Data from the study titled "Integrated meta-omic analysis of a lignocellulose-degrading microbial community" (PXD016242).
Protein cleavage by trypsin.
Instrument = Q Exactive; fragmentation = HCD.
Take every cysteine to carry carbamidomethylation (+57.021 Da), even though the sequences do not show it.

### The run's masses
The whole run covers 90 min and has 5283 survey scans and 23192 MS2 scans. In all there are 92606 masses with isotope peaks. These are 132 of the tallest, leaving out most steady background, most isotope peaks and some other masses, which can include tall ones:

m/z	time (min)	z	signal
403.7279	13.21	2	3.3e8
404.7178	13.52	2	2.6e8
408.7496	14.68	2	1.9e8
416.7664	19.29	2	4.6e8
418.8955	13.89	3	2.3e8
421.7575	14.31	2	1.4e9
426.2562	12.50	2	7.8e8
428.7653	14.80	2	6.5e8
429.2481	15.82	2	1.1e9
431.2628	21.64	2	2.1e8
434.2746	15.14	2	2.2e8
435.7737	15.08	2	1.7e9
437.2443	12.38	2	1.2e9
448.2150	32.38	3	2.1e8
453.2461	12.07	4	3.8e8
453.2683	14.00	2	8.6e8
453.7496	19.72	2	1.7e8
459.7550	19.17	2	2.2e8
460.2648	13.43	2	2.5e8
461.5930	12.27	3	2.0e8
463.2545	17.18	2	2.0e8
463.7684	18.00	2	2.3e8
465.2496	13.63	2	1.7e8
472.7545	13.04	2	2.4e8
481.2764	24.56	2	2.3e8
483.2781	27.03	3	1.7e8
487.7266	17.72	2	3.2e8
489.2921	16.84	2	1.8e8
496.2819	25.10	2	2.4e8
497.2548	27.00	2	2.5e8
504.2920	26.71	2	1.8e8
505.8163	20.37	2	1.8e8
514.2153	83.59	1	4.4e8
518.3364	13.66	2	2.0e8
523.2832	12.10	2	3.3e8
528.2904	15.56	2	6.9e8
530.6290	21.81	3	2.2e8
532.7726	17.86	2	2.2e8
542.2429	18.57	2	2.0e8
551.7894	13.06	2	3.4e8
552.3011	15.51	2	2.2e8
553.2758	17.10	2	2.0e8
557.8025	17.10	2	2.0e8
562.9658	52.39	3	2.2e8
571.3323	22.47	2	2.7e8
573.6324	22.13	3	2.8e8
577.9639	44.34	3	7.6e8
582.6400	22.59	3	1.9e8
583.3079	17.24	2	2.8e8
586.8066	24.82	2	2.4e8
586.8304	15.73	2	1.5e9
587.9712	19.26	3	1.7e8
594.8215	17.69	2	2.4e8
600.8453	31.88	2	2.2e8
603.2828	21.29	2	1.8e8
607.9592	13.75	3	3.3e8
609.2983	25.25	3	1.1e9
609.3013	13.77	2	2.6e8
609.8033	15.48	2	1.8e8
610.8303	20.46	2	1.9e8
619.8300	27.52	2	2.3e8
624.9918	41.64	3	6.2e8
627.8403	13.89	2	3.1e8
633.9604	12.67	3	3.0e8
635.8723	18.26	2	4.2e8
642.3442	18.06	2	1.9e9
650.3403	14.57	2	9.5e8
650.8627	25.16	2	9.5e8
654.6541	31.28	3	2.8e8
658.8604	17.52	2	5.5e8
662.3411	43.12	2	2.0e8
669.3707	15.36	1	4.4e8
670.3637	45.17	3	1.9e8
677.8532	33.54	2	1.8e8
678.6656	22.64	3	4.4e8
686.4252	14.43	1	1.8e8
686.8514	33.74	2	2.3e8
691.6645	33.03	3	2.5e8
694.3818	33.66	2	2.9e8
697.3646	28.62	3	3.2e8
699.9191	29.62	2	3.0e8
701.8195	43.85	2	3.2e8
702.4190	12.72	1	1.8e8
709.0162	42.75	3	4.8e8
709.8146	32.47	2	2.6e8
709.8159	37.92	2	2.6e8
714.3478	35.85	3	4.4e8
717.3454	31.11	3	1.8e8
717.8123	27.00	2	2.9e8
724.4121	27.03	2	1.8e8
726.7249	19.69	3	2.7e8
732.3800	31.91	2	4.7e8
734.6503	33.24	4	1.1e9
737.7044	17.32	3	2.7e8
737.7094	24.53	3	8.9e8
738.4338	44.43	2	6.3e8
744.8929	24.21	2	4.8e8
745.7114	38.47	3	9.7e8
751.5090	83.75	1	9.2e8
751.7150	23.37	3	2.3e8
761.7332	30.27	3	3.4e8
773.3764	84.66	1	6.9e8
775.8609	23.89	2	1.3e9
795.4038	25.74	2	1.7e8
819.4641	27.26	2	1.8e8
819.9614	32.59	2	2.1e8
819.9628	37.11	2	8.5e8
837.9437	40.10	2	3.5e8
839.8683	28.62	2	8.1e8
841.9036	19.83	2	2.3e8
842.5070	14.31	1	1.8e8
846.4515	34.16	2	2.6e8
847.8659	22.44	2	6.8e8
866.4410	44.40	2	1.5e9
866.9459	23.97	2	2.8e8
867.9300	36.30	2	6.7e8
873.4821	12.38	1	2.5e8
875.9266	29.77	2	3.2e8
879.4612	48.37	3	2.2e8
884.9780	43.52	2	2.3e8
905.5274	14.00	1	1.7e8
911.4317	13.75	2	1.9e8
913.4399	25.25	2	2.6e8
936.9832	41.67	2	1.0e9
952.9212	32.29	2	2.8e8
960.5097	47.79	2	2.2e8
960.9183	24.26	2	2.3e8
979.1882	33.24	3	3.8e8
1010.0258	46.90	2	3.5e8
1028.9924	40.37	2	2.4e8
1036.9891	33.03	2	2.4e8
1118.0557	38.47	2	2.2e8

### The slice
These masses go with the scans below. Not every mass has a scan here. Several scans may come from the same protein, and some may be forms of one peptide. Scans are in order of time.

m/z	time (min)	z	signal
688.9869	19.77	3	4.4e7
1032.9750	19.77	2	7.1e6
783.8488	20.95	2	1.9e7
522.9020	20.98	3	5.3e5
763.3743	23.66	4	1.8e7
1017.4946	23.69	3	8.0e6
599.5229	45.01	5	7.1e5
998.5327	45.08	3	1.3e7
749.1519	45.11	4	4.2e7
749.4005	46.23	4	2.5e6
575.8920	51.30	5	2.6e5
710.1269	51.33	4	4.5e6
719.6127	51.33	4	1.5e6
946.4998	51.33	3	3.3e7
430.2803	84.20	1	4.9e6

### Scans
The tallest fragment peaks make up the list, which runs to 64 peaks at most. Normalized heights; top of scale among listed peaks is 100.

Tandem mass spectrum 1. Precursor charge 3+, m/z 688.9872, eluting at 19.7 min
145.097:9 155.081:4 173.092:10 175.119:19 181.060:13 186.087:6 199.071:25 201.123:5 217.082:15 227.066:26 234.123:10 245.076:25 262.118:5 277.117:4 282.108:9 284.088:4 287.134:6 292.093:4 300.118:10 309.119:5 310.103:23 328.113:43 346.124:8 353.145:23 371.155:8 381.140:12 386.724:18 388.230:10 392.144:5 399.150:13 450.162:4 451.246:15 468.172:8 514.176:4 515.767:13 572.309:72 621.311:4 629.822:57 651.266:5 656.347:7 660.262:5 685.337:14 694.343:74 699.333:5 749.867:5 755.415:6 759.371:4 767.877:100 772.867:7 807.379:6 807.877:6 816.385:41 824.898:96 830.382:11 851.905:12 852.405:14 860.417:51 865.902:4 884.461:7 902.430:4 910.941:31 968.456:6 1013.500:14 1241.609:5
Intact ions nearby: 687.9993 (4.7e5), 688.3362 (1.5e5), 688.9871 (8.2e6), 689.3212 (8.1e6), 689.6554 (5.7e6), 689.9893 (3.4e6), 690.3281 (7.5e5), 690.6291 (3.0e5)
Putative peptide: EDTANFEDIEEVRENVR, 0.99
Protein: CobW/HypB/UreG nucleotide-binding domain-containing protein (COPRO5265_1089, B5Y9F3, Coprothermobacter proteolyticus)
Peak annotations: 175.119 -> y1 | 388.230 -> y3 | 386.724 -> y6++ | 451.246 -> y7++ | 515.767 -> y8++ | 572.309 -> y9++ | 629.822 -> y10++ | 694.343 -> y11++ | 767.877 -> y12++ | 824.898 -> y13++ | 860.417 -> y14++ | 910.941 -> y15++ | 968.456 -> y16++ | 245.076 -> b2 | 346.124 -> b3 | 656.347 -> y5-NH3 | 755.415 -> y6-NH3 | 884.461 -> y7-NH3 | 1013.500 -> y8-NH3 | 1241.609 -> y10-NH3 | 621.311 -> y10-NH3++ | 685.337 -> y11-H2O++ | 759.371 -> y12-NH3++ | 816.385 -> y13-NH3++ | 851.905 -> y14-NH3++ | 902.430 -> y15-NH3++ | 227.066 -> b2-H2O | 328.113 -> b3-H2O | 399.150 -> b4-H2O | 514.176 -> b5-NH3 | 660.262 -> b6-H2O | 217.082 -> a2 | 145.097 -> int(TA-CO) | 155.081 -> int(TA-H2O) | 173.092 -> int(TA) | 186.087 -> int(AN) | 234.123 -> int(NF-CO) | 262.118 -> int(NF) | 277.117 -> int(FE) | 287.134 -> int(TAN) | 392.144 -> int(FED) | 852.405 -> y14-NH3++ M+1

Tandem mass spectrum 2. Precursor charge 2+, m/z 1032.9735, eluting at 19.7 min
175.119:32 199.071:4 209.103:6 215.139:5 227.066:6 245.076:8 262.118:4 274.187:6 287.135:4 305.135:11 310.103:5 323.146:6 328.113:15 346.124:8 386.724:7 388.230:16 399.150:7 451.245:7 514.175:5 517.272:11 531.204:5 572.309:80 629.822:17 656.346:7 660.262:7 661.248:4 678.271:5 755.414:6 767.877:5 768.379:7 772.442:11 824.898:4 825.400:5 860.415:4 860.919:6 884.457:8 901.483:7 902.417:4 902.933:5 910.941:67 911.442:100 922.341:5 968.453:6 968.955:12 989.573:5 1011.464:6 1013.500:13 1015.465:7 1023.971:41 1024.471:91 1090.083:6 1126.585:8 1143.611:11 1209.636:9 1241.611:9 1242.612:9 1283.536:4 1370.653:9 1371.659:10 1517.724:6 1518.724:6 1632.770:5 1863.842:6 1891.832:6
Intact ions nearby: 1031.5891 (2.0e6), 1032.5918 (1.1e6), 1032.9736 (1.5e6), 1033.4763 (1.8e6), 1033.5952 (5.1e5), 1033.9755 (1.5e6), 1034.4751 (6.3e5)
The same neutral mass as scan 1, in a different charge state and at about the same time. Recurring here: that scan's y3, y9++, y10++, y12++, y13++, y14++, y15++ and y16++.
Putative peptide: EDTANFEDIEEVRENVR, 0.99
Protein: CobW/HypB/UreG nucleotide-binding domain-containing protein (COPRO5265_1089, B5Y9F3, Coprothermobacter proteolyticus)
Peak annotations: 175.119 -> y1 | 274.187 -> y2 | 388.230 -> y3 | 517.272 -> y4 | 772.442 -> y6 | 901.483 -> y7 | 1143.611 -> y9 | 572.309 -> y9++ | 629.822 -> y10++ | 767.877 -> y12++ | 824.898 -> y13++ | 860.415 -> y14++ | 910.941 -> y15++ | 968.453 -> y16++ | 245.076 -> b2 | 346.124 -> b3 | 531.204 -> b5 | 678.271 -> b6 | 922.341 -> b8 | 656.346 -> y5-NH3 | 755.414 -> y6-NH3 | 884.457 -> y7-NH3 | 1013.500 -> y8-NH3 | 1126.585 -> y9-NH3 | 1241.611 -> y10-NH3 | 1370.653 -> y11-NH3 | 1517.724 -> y12-NH3 | 227.066 -> b2-H2O | 328.113 -> b3-H2O | 399.150 -> b4-H2O | 514.175 -> b5-NH3 | 660.262 -> b6-H2O | 661.248 -> b6-NH3 | 1023.971 -> precursor-H2O++ | 1024.471 -> precursor-NH3++ | 262.118 -> int(NF) | 287.135 -> int(TAN) | 768.379 -> y12++ M+1 | 825.400 -> y13++ M+1 | 860.919 -> y14++ M+1 | 911.442 -> y15++ M+1 | 968.955 -> y16++ M+1 | 1242.612 -> y10-NH3 M+1 | 1371.659 -> y11-NH3 M+1 | 1518.724 -> y12-NH3 M+1

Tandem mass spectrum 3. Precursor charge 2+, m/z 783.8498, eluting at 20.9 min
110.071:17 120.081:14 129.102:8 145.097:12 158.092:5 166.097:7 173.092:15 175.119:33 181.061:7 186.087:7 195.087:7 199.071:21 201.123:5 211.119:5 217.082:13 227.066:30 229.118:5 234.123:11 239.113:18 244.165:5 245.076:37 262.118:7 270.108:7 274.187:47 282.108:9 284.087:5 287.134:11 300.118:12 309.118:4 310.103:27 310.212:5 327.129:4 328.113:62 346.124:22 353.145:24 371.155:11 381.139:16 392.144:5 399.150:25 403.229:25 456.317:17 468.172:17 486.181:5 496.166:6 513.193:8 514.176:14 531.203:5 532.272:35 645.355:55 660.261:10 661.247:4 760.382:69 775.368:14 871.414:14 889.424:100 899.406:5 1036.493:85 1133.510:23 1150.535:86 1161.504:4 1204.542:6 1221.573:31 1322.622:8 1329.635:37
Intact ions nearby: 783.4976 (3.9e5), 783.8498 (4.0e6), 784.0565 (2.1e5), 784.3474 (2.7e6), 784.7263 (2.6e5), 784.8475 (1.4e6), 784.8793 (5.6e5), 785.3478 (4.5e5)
Relative to scan 2, this peptide measures about 498.25 Da lighter. Shared peaks include that scan's b2, b3, b5, y1 and y2. Moved by the same mass: scan 2's y7 to 403.229 (y3 here), y9 to 645.355 (y5 here).
Putative peptide: EDTANFEDIEEVR, 0.99
Protein: CobW/HypB/UreG nucleotide-binding domain-containing protein (COPRO5265_1089, B5Y9F3, Coprothermobacter proteolyticus)
Peak annotations: 175.119 -> y1 | 274.187 -> y2 | 403.229 -> y3 | 532.272 -> y4 | 645.355 -> y5 | 760.382 -> y6 | 889.424 -> y7 | 1036.493 -> y8 | 1150.535 -> y9 | 1221.573 -> y10 | 1322.622 -> y11 | 245.076 -> b2 | 346.124 -> b3 | 531.203 -> b5 | 158.092 -> y1-NH3 | 871.414 -> y7-H2O | 1133.510 -> y9-NH3 | 1204.542 -> y10-NH3 | 227.066 -> b2-H2O | 328.113 -> b3-H2O | 399.150 -> b4-H2O | 513.193 -> b5-H2O | 514.176 -> b5-NH3 | 660.261 -> b6-H2O | 661.247 -> b6-NH3 | 217.082 -> a2 | 145.097 -> int(TA-CO) | 173.092 -> int(TA) | 186.087 -> int(AN) | 201.123 -> int(DI-CO) | 229.118 -> int(DI) | 234.123 -> int(NF-CO) | 262.118 -> int(NF) | 287.134 -> int(TAN) | 392.144 -> int(FED) | 120.081 -> immonium F

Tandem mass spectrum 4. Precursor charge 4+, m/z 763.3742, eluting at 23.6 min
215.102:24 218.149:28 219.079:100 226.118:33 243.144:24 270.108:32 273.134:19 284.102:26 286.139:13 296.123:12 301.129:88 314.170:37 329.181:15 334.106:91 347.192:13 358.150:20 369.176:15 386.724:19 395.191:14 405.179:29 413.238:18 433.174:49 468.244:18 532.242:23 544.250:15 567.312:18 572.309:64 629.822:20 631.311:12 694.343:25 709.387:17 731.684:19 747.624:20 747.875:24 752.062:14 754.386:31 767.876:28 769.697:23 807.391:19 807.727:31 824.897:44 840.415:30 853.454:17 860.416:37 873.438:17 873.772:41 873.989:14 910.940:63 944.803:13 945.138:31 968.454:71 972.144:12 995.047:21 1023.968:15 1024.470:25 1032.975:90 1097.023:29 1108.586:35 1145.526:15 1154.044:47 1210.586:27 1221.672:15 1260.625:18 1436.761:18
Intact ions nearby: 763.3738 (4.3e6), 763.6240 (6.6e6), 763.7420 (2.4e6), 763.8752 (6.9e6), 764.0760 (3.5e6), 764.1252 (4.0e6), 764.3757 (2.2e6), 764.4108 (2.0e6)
Relative to scan 1, the neutral mass is about 985.53 Da heavier. The peaks in common include scan 1's y9++, y10++, y11++, y12++, y13++, y14++, y15++ and y16++.
Putative peptide: M[Oxidation]ADVVVINKEDTANFEDIEEVRENVR, 0.99
Protein: CobW/HypB/UreG nucleotide-binding domain-containing protein (COPRO5265_1089, B5Y9F3, Coprothermobacter proteolyticus)
Peak annotations: 386.724 -> y6++ | 572.309 -> y9++ | 629.822 -> y10++ | 694.343 -> y11++ | 767.876 -> y12++ | 824.897 -> y13++ | 860.416 -> y14++ | 910.940 -> y15++ | 968.454 -> y16++ | 1032.975 -> y17++ | 1097.023 -> y18++ | 731.684 -> y18+++ | 1154.044 -> y19++ | 769.697 -> y19+++ | 1210.586 -> y20++ | 807.391 -> y20+++ | 840.415 -> y21+++ | 873.438 -> y22+++ | 944.803 -> y24+++ | 219.079 -> b2 | 334.106 -> b3 | 433.174 -> b4 | 532.242 -> b5 | 631.311 -> b6 | 1023.968 -> y17-H2O++ | 1024.470 -> y17-NH3++ | 1145.526 -> y19-NH3++ | 270.108 -> b3-CH4SO | 369.176 -> b4-CH4SO | 468.244 -> b5-CH4SO | 567.312 -> b6-CH4SO | 405.179 -> a4 | 215.102 -> int(DV) | 243.144 -> int(NK) | 286.139 -> int(ADV) | 314.170 -> int(DVV) | 413.238 -> int(DVVV) | 807.727 -> y20+++ M+1 | 873.772 -> y22+++ M+1 | 945.138 -> y24+++ M+1
Probably co-isolated: YHGVSPIVSQLYEDKLIEAK/3 at m/z 763.74, with 218.149 -> y2 | 301.129 -> b2 | 347.192 -> y3 | 358.150 -> b3 | 544.250 -> b5 | 754.386 -> b7 | 853.454 -> b8 | 1108.586 -> y9 | 1221.672 -> y10 | 1436.761 -> y12

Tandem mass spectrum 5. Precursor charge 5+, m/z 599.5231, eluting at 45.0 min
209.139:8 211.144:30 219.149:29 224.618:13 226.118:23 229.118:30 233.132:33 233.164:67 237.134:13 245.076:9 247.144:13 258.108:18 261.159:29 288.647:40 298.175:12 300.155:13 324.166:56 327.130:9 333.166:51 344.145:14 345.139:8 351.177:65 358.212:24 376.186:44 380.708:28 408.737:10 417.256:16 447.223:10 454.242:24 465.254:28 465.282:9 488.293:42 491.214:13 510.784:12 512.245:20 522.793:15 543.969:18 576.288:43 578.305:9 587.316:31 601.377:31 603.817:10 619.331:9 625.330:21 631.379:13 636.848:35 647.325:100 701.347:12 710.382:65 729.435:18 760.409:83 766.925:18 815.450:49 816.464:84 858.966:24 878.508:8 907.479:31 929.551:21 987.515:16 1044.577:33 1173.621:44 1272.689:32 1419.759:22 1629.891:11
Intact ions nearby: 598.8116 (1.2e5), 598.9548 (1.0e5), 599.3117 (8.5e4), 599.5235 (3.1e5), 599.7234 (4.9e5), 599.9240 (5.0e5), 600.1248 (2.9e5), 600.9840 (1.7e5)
Putative peptide: HVNPQAIFIDAASPLFVEDISQIANKR, 0.99
Protein: CobW/HypB/UreG nucleotide-binding domain-containing protein (COPRO5265_1089, B5Y9F3, Coprothermobacter proteolyticus)
Peak annotations: 417.256 -> y3 | 488.293 -> y4 | 601.377 -> y5 | 729.435 -> y6 | 816.464 -> y7 | 408.737 -> y7++ | 929.551 -> y8 | 465.282 -> y8++ | 1044.577 -> y9 | 522.793 -> y9++ | 1173.621 -> y10 | 587.316 -> y10++ | 1272.689 -> y11 | 636.848 -> y11++ | 1419.759 -> y12 | 710.382 -> y12++ | 766.925 -> y13++ | 1629.891 -> y14 | 815.450 -> y14++ | 543.969 -> y14+++ | 858.966 -> y15++ | 987.515 -> y18++ | 237.134 -> b2 | 351.177 -> b3 | 224.618 -> b4++ | 576.288 -> b5 | 288.647 -> b5++ | 647.325 -> b6 | 324.166 -> b6++ | 760.409 -> b7 | 380.708 -> b7++ | 907.479 -> b8 | 454.242 -> b8++ | 510.784 -> b9++ | 603.817 -> b11++ | 578.305 -> y10-H2O++ | 333.166 -> b3-H2O | 209.139 -> a2 | 619.331 -> a6 | 211.144 -> int(PL) | 219.149 -> int(FV-CO) | 226.118 -> int(PQ) | 229.118 -> int(ID) | 233.164 -> int(IF-CO) | 245.076 -> int(ED) | 247.144 -> int(FV) | 258.108 -> int(DAA) | 261.159 -> int(IF) | 298.175 -> int(SPL) | 300.155 -> int(IDA) | 344.145 -> int(VED) | 345.139 -> int(DAAS) | 358.212 -> int(PLF) | 376.186 -> int(FID) | 447.223 -> int(FIDA) | 491.214 -> int(FVED) | 701.347 -> int(PLFVED)

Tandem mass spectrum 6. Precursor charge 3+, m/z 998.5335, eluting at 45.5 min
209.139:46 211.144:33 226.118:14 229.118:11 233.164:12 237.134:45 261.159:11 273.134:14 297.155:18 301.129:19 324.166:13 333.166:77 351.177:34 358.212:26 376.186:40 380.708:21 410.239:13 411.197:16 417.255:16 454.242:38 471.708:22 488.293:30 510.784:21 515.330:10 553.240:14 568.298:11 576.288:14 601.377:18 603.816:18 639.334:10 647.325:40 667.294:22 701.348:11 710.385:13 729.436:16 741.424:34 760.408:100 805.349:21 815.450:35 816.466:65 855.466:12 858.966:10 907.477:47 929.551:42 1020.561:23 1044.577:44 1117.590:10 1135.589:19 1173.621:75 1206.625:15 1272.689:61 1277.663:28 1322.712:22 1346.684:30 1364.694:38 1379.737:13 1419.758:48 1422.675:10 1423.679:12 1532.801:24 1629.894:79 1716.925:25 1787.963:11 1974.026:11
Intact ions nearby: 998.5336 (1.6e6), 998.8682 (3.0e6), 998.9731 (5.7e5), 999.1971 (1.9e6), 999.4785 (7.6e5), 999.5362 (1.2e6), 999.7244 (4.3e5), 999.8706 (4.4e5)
Same neutral mass as scan 5, at another charge. Recurring here: that scan's y9, y10, y11, y12, y12++, y14, y14++ and y15++.
Putative peptide: HVNPQAIFIDAASPLFVEDISQIANKR, 0.99
Protein: CobW/HypB/UreG nucleotide-binding domain-containing protein (COPRO5265_1089, B5Y9F3, Coprothermobacter proteolyticus)
Peak annotations: 417.255 -> y3 | 488.293 -> y4 | 601.377 -> y5 | 729.436 -> y6 | 816.466 -> y7 | 929.551 -> y8 | 1044.577 -> y9 | 1173.621 -> y10 | 1272.689 -> y11 | 1419.758 -> y12 | 710.385 -> y12++ | 1629.894 -> y14 | 815.450 -> y14++ | 1716.925 -> y15 | 858.966 -> y15++ | 1787.963 -> y16 | 1974.026 -> y18 | 1117.590 -> y20++ | 237.134 -> b2 | 351.177 -> b3 | 576.288 -> b5 | 647.325 -> b6 | 324.166 -> b6++ | 760.408 -> b7 | 380.708 -> b7++ | 907.477 -> b8 | 454.242 -> b8++ | 1020.561 -> b9 | 510.784 -> b9++ | 1135.589 -> b10 | 568.298 -> b10++ | 1206.625 -> b11 | 603.816 -> b11++ | 1277.663 -> b12 | 639.334 -> b12++ | 1364.694 -> b13 | 333.166 -> b3-H2O | 1346.684 -> b13-H2O | 209.139 -> a2 | 211.144 -> int(PL) | 226.118 -> int(PQ) | 229.118 -> int(ID) | 233.164 -> int(IF-CO) | 261.159 -> int(IF) | 297.155 -> int(PQA) | 358.212 -> int(PLF) | 376.186 -> int(FID) | 410.239 -> int(PQAI) | 411.197 -> int(NPQA) | 701.348 -> int(PLFVED)

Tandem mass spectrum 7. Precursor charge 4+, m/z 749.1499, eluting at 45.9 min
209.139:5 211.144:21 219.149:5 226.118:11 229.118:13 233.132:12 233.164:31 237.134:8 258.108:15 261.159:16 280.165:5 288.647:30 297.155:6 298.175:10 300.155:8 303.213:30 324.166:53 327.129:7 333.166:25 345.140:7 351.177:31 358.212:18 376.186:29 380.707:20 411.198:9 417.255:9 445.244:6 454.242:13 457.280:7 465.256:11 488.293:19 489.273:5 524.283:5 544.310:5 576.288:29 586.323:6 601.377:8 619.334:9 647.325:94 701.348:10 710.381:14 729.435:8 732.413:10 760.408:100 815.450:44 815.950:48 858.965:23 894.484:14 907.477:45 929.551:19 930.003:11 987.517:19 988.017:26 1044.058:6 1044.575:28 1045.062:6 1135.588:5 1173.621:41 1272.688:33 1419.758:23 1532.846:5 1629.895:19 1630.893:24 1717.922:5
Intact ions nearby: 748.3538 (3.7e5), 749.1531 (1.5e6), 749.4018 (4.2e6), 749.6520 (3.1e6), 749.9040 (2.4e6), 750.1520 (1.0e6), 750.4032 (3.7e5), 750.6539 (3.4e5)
The same neutral mass as scan 6, at another charge and at about the same time. Shared peaks include scan 6's y9, y10, y11, y12, y12++, y14, y14++ and y15++.
Putative peptide: HVNPQAIFIDAASPLFVEDISQIANKR, 0.99
Protein: CobW/HypB/UreG nucleotide-binding domain-containing protein (COPRO5265_1089, B5Y9F3, Coprothermobacter proteolyticus)
Peak annotations: 303.213 -> y2 | 417.255 -> y3 | 488.293 -> y4 | 601.377 -> y5 | 729.435 -> y6 | 929.551 -> y8 | 1044.575 -> y9 | 1173.621 -> y10 | 1272.688 -> y11 | 1419.758 -> y12 | 710.381 -> y12++ | 1532.846 -> y13 | 1629.895 -> y14 | 815.450 -> y14++ | 858.965 -> y15++ | 894.484 -> y16++ | 930.003 -> y17++ | 987.517 -> y18++ | 1044.058 -> y19++ | 237.134 -> b2 | 351.177 -> b3 | 576.288 -> b5 | 288.647 -> b5++ | 647.325 -> b6 | 324.166 -> b6++ | 760.408 -> b7 | 380.707 -> b7++ | 907.477 -> b8 | 454.242 -> b8++ | 1135.588 -> b10 | 333.166 -> b3-H2O | 209.139 -> a2 | 619.334 -> a6 | 732.413 -> a7 | 211.144 -> int(PL) | 226.118 -> int(PQ) | 229.118 -> int(ID) | 233.164 -> int(IF-CO) | 258.108 -> int(DAA) | 261.159 -> int(IF) | 280.165 -> int(SPL-H2O) | 297.155 -> int(PQA) | 298.175 -> int(SPL) | 300.155 -> int(IDA) | 345.140 -> int(DAAS) | 358.212 -> int(PLF) | 376.186 -> int(FID) | 411.198 -> int(NPQA) | 445.244 -> int(SPLF) | 457.280 -> int(PLFV) | 489.273 -> int(IFID) | 586.323 -> int(PLFVE) | 701.348 -> int(PLFVED) | 815.950 -> y14++ M+1 | 988.017 -> y18++ M+1 | 1630.893 -> y14 M+1

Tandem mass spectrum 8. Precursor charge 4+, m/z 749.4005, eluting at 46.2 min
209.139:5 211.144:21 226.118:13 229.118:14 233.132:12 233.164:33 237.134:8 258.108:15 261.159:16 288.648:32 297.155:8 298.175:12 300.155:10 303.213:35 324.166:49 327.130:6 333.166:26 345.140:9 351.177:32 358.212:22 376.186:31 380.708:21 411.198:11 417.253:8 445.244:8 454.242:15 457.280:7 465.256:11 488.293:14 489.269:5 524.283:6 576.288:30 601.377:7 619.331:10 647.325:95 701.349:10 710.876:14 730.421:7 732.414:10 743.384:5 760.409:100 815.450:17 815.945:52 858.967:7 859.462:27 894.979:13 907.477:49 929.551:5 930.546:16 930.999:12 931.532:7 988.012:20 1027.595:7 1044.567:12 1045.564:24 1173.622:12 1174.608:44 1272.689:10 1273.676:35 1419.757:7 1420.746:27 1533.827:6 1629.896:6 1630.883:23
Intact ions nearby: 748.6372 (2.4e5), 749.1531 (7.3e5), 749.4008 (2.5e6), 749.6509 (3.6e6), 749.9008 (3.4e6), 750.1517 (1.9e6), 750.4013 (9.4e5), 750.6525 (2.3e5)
Against scan 5, the neutral mass is about 0.99 Da heavier. The peaks in common include that scan's b6++, b7, b7++, b8, b8++, y3, y4 and y5. Shifted by that mass: scan 5's y6 to 730.421, y9 to 1045.564, y10 to 1174.608, y11 to 1273.676, y12 to 1420.746.
Putative peptide: HVNPQAIFIDAASPLFVEDISQ[Deamidated]IANKR, 0.98
Protein: CobW/HypB/UreG nucleotide-binding domain-containing protein (COPRO5265_1089, B5Y9F3, Coprothermobacter proteolyticus)
Peak annotations: 303.213 -> y2 | 417.253 -> y3 | 488.293 -> y4 | 601.377 -> y5 | 730.421 -> y6 | 1045.564 -> y9 | 1174.608 -> y10 | 1273.676 -> y11 | 1420.746 -> y12 | 710.876 -> y12++ | 1533.827 -> y13 | 1630.883 -> y14 | 815.945 -> y14++ | 859.462 -> y15++ | 894.979 -> y16++ | 988.012 -> y18++ | 237.134 -> b2 | 351.177 -> b3 | 576.288 -> b5 | 288.648 -> b5++ | 647.325 -> b6 | 324.166 -> b6++ | 760.409 -> b7 | 380.708 -> b7++ | 907.477 -> b8 | 454.242 -> b8++ | 333.166 -> b3-H2O | 743.384 -> b7-NH3 | 209.139 -> a2 | 619.331 -> a6 | 732.414 -> a7 | 211.144 -> int(PL) | 226.118 -> int(PQ) | 229.118 -> int(ID) | 233.164 -> int(IF-CO) | 258.108 -> int(DAA) | 261.159 -> int(IF) | 297.155 -> int(PQA) | 298.175 -> int(SPL) | 300.155 -> int(IDA) | 345.140 -> int(DAAS) | 358.212 -> int(PLF) | 376.186 -> int(FID) | 411.198 -> int(NPQA) | 445.244 -> int(SPLF) | 457.280 -> int(PLFV) | 489.269 -> int(IFID) | 701.349 -> int(PLFVED)

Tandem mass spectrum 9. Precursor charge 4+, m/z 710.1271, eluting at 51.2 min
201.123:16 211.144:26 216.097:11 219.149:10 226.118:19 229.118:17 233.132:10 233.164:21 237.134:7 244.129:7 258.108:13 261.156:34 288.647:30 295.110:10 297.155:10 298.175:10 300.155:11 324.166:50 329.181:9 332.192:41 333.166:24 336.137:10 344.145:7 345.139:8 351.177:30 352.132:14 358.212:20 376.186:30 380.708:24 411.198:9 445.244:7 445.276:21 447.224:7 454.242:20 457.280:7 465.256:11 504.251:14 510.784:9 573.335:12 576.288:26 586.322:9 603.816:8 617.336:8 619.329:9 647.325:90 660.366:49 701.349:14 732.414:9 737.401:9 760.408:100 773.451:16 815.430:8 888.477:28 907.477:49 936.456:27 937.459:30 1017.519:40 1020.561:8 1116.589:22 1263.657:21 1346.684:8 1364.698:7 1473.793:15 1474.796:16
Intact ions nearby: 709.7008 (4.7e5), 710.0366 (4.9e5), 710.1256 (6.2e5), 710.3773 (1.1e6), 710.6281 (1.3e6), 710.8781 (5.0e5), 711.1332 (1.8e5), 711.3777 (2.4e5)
Compared with scan 7, this peptide measures about 156.09 Da lighter. Shared peaks include scan 7's b5, b5++, b6, b6++, b7, b7++, b8 and b8++. Shifted by that mass: that scan's y3 to 261.156 (y2 here), y4 to 332.192 (y3 here), y5 to 445.276 (y4 here), y6 to 573.335 (y5 here), y8 to 773.451 (y7 here).
Putative peptide: HVNPQAIFIDAASPLFVEDISQIANK, 0.99
Protein: CobW/HypB/UreG nucleotide-binding domain-containing protein (COPRO5265_1089, B5Y9F3, Coprothermobacter proteolyticus)
Peak annotations: 261.156 -> y2 | 332.192 -> y3 | 445.276 -> y4 | 573.335 -> y5 | 660.366 -> y6 | 773.451 -> y7 | 888.477 -> y8 | 1017.519 -> y9 | 1116.589 -> y10 | 1263.657 -> y11 | 1473.793 -> y13 | 737.401 -> y13++ | 237.134 -> b2 | 351.177 -> b3 | 576.288 -> b5 | 288.647 -> b5++ | 647.325 -> b6 | 324.166 -> b6++ | 760.408 -> b7 | 380.708 -> b7++ | 907.477 -> b8 | 454.242 -> b8++ | 1020.561 -> b9 | 510.784 -> b9++ | 603.816 -> b11++ | 1364.698 -> b13 | 244.129 -> y2-NH3 | 333.166 -> b3-H2O | 1346.684 -> b13-H2O | 619.329 -> a6 | 732.414 -> a7 | 201.123 -> int(IS) | 211.144 -> int(PL) | 216.097 -> int(SQ) | 226.118 -> int(PQ) | 229.118 -> int(ID) | 258.108 -> int(DAA) | 297.155 -> int(PQA) | 298.175 -> int(SPL) | 300.155 -> int(IDA) | 329.181 -> int(ISQ) | 344.145 -> int(VED) | 345.139 -> int(DAAS) | 358.212 -> int(PLF) | 376.186 -> int(FID) | 411.198 -> int(NPQA) | 445.244 -> int(SPLF) | 447.224 -> int(FIDA) | 457.280 -> int(PLFV) | 586.322 -> int(PLFVE) | 701.349 -> int(PLFVED) | 1474.796 -> y13 M+1

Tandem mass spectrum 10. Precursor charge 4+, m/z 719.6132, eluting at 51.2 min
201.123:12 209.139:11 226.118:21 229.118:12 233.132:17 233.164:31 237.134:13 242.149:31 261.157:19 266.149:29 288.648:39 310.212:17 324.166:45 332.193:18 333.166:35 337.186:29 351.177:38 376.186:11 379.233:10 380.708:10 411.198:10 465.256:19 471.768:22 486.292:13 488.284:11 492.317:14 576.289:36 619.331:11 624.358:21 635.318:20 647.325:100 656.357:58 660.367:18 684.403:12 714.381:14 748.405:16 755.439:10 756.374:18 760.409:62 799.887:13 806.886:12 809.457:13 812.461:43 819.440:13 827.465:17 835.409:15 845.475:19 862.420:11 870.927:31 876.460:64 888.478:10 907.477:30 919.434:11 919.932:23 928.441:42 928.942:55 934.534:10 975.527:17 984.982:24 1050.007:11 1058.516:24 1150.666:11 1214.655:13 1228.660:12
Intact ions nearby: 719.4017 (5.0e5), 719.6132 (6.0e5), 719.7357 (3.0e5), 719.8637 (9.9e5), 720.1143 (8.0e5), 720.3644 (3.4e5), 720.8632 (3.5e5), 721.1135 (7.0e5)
Compared with scan 9, the neutral mass is about 37.94 Da heavier. Recurring here: scan 9's b6++, b7, b7++, b8, y2, y3, y6 and y8. Shifted by that mass, divided by the ion's charge: scan 9's y13++ to 756.374.
Putative peptide: HVNPQAIFIDAASPLFVEDISQIANK plus a calcium ion in place of two protons (+37.947 Da), site not determined, 0.90
Protein: CobW/HypB/UreG nucleotide-binding domain-containing protein (COPRO5265_1089, B5Y9F3, Coprothermobacter proteolyticus)
Peak annotations: 261.157 -> y2 | 332.193 -> y3 | 660.367 -> y6 | 888.478 -> y8 | 756.374 -> y13++ | 799.887 -> y14++ | 835.409 -> y15++ | 870.927 -> y16++ | 928.441 -> y17++ | 984.982 -> y18++ | 1058.516 -> y19++ | 237.134 -> b2 | 351.177 -> b3 | 576.289 -> b5 | 288.648 -> b5++ | 647.325 -> b6 | 324.166 -> b6++ | 760.409 -> b7 | 380.708 -> b7++ | 907.477 -> b8 | 755.439 -> y7-H2O | 862.420 -> y16-NH3++ | 919.434 -> y17-H2O++ | 919.932 -> y17-NH3++ | 1050.007 -> y19-NH3++ | 333.166 -> b3-H2O | 209.139 -> a2 | 619.331 -> a6 | 201.123 -> int(IS) | 226.118 -> int(PQ) | 229.118 -> int(ID) | 242.149 -> int(QI) | 376.186 -> int(FID) | 411.198 -> int(NPQA) | 928.942 -> y17++ M+1

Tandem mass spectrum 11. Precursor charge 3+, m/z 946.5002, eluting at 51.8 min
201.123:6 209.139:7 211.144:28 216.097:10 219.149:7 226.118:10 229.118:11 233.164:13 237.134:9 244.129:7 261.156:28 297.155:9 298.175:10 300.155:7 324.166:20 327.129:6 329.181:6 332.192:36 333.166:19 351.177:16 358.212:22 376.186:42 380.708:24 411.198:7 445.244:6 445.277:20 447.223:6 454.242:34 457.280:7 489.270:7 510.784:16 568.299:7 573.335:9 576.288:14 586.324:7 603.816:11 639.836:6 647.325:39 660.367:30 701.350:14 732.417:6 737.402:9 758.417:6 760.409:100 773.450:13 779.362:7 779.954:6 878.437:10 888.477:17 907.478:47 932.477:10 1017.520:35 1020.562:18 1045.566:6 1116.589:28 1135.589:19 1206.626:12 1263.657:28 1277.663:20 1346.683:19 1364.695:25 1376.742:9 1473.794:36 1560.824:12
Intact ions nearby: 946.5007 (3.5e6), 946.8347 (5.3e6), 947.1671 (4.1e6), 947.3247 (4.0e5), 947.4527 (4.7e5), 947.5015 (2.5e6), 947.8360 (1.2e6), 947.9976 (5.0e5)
The same neutral mass as scan 9, in a different charge state. Shared peaks include scan 9's y6, y7, y8, y9, y10, y11, y13 and y13++.
Putative peptide: HVNPQAIFIDAASPLFVEDISQIANK, 0.99
Protein: CobW/HypB/UreG nucleotide-binding domain-containing protein (COPRO5265_1089, B5Y9F3, Coprothermobacter proteolyticus)
Peak annotations: 261.156 -> y2 | 332.192 -> y3 | 445.277 -> y4 | 573.335 -> y5 | 660.367 -> y6 | 773.450 -> y7 | 888.477 -> y8 | 1017.520 -> y9 | 1116.589 -> y10 | 1263.657 -> y11 | 1376.742 -> y12 | 1473.794 -> y13 | 737.402 -> y13++ | 1560.824 -> y14 | 237.134 -> b2 | 351.177 -> b3 | 576.288 -> b5 | 647.325 -> b6 | 324.166 -> b6++ | 760.409 -> b7 | 380.708 -> b7++ | 907.478 -> b8 | 454.242 -> b8++ | 1020.562 -> b9 | 510.784 -> b9++ | 1135.589 -> b10 | 568.299 -> b10++ | 1206.626 -> b11 | 603.816 -> b11++ | 1277.663 -> b12 | 1364.695 -> b13 | 244.129 -> y2-NH3 | 333.166 -> b3-H2O | 1346.683 -> b13-H2O | 209.139 -> a2 | 732.417 -> a7 | 201.123 -> int(IS) | 211.144 -> int(PL) | 216.097 -> int(SQ) | 226.118 -> int(PQ) | 229.118 -> int(ID) | 297.155 -> int(PQA) | 298.175 -> int(SPL) | 300.155 -> int(IDA) | 329.181 -> int(ISQ) | 358.212 -> int(PLF) | 376.186 -> int(FID) | 411.198 -> int(NPQA) | 445.244 -> int(SPLF) | 447.223 -> int(FIDA) | 457.280 -> int(PLFV) | 489.270 -> int(IFID) | 586.324 -> int(PLFVE) | 701.350 -> int(PLFVED)

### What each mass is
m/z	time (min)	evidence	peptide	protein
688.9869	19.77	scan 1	EDTANFEDIEEVRENVR	CobW/HypB/UreG nucleotide-binding domain-containing protein (B5Y9F3)
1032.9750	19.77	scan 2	EDTANFEDIEEVRENVR	CobW/HypB/UreG nucleotide-binding domain-containing protein (B5Y9F3)
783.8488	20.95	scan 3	EDTANFEDIEEVR	CobW/HypB/UreG nucleotide-binding domain-containing protein (B5Y9F3)
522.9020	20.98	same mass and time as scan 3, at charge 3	EDTANFEDIEEVR	CobW/HypB/UreG nucleotide-binding domain-containing protein (B5Y9F3)
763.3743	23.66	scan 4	M[Oxidation]ADVVVINKEDTANFEDIEEVRENVR	CobW/HypB/UreG nucleotide-binding domain-containing protein (B5Y9F3)
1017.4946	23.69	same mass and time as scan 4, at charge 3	M[Oxidation]ADVVVINKEDTANFEDIEEVRENVR	CobW/HypB/UreG nucleotide-binding domain-containing protein (B5Y9F3)
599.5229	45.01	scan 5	HVNPQAIFIDAASPLFVEDISQIANKR	CobW/HypB/UreG nucleotide-binding domain-containing protein (B5Y9F3)
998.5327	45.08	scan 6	HVNPQAIFIDAASPLFVEDISQIANKR	CobW/HypB/UreG nucleotide-binding domain-containing protein (B5Y9F3)
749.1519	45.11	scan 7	HVNPQAIFIDAASPLFVEDISQIANKR	CobW/HypB/UreG nucleotide-binding domain-containing protein (B5Y9F3)
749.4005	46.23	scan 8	HVNPQAIFIDAASPLFVEDISQ[Deamidated]IANKR	CobW/HypB/UreG nucleotide-binding domain-containing protein (B5Y9F3)
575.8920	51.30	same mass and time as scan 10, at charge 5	HVNPQAIFIDAASPLFVEDISQIANK with a calcium ion in place of two protons (+37.947 Da); the site is not settled	CobW/HypB/UreG nucleotide-binding domain-containing protein (B5Y9F3)
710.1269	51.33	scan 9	HVNPQAIFIDAASPLFVEDISQIANK	CobW/HypB/UreG nucleotide-binding domain-containing protein (B5Y9F3)
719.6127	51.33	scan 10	HVNPQAIFIDAASPLFVEDISQIANK with a calcium ion in place of two protons (+37.947 Da); the site is not settled	CobW/HypB/UreG nucleotide-binding domain-containing protein (B5Y9F3)
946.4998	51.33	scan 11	HVNPQAIFIDAASPLFVEDISQIANK	CobW/HypB/UreG nucleotide-binding domain-containing protein (B5Y9F3)
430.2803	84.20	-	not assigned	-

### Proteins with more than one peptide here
- Scans 1, 2, 3, 4, 5, 6, 7, 8, 9, 10 and 11: 5 peptides of CobW/HypB/UreG nucleotide-binding domain-containing protein (COPRO5265_1089, B5Y9F3, Coprothermobacter proteolyticus). These scans cover residues 261-313 of its 438 residues.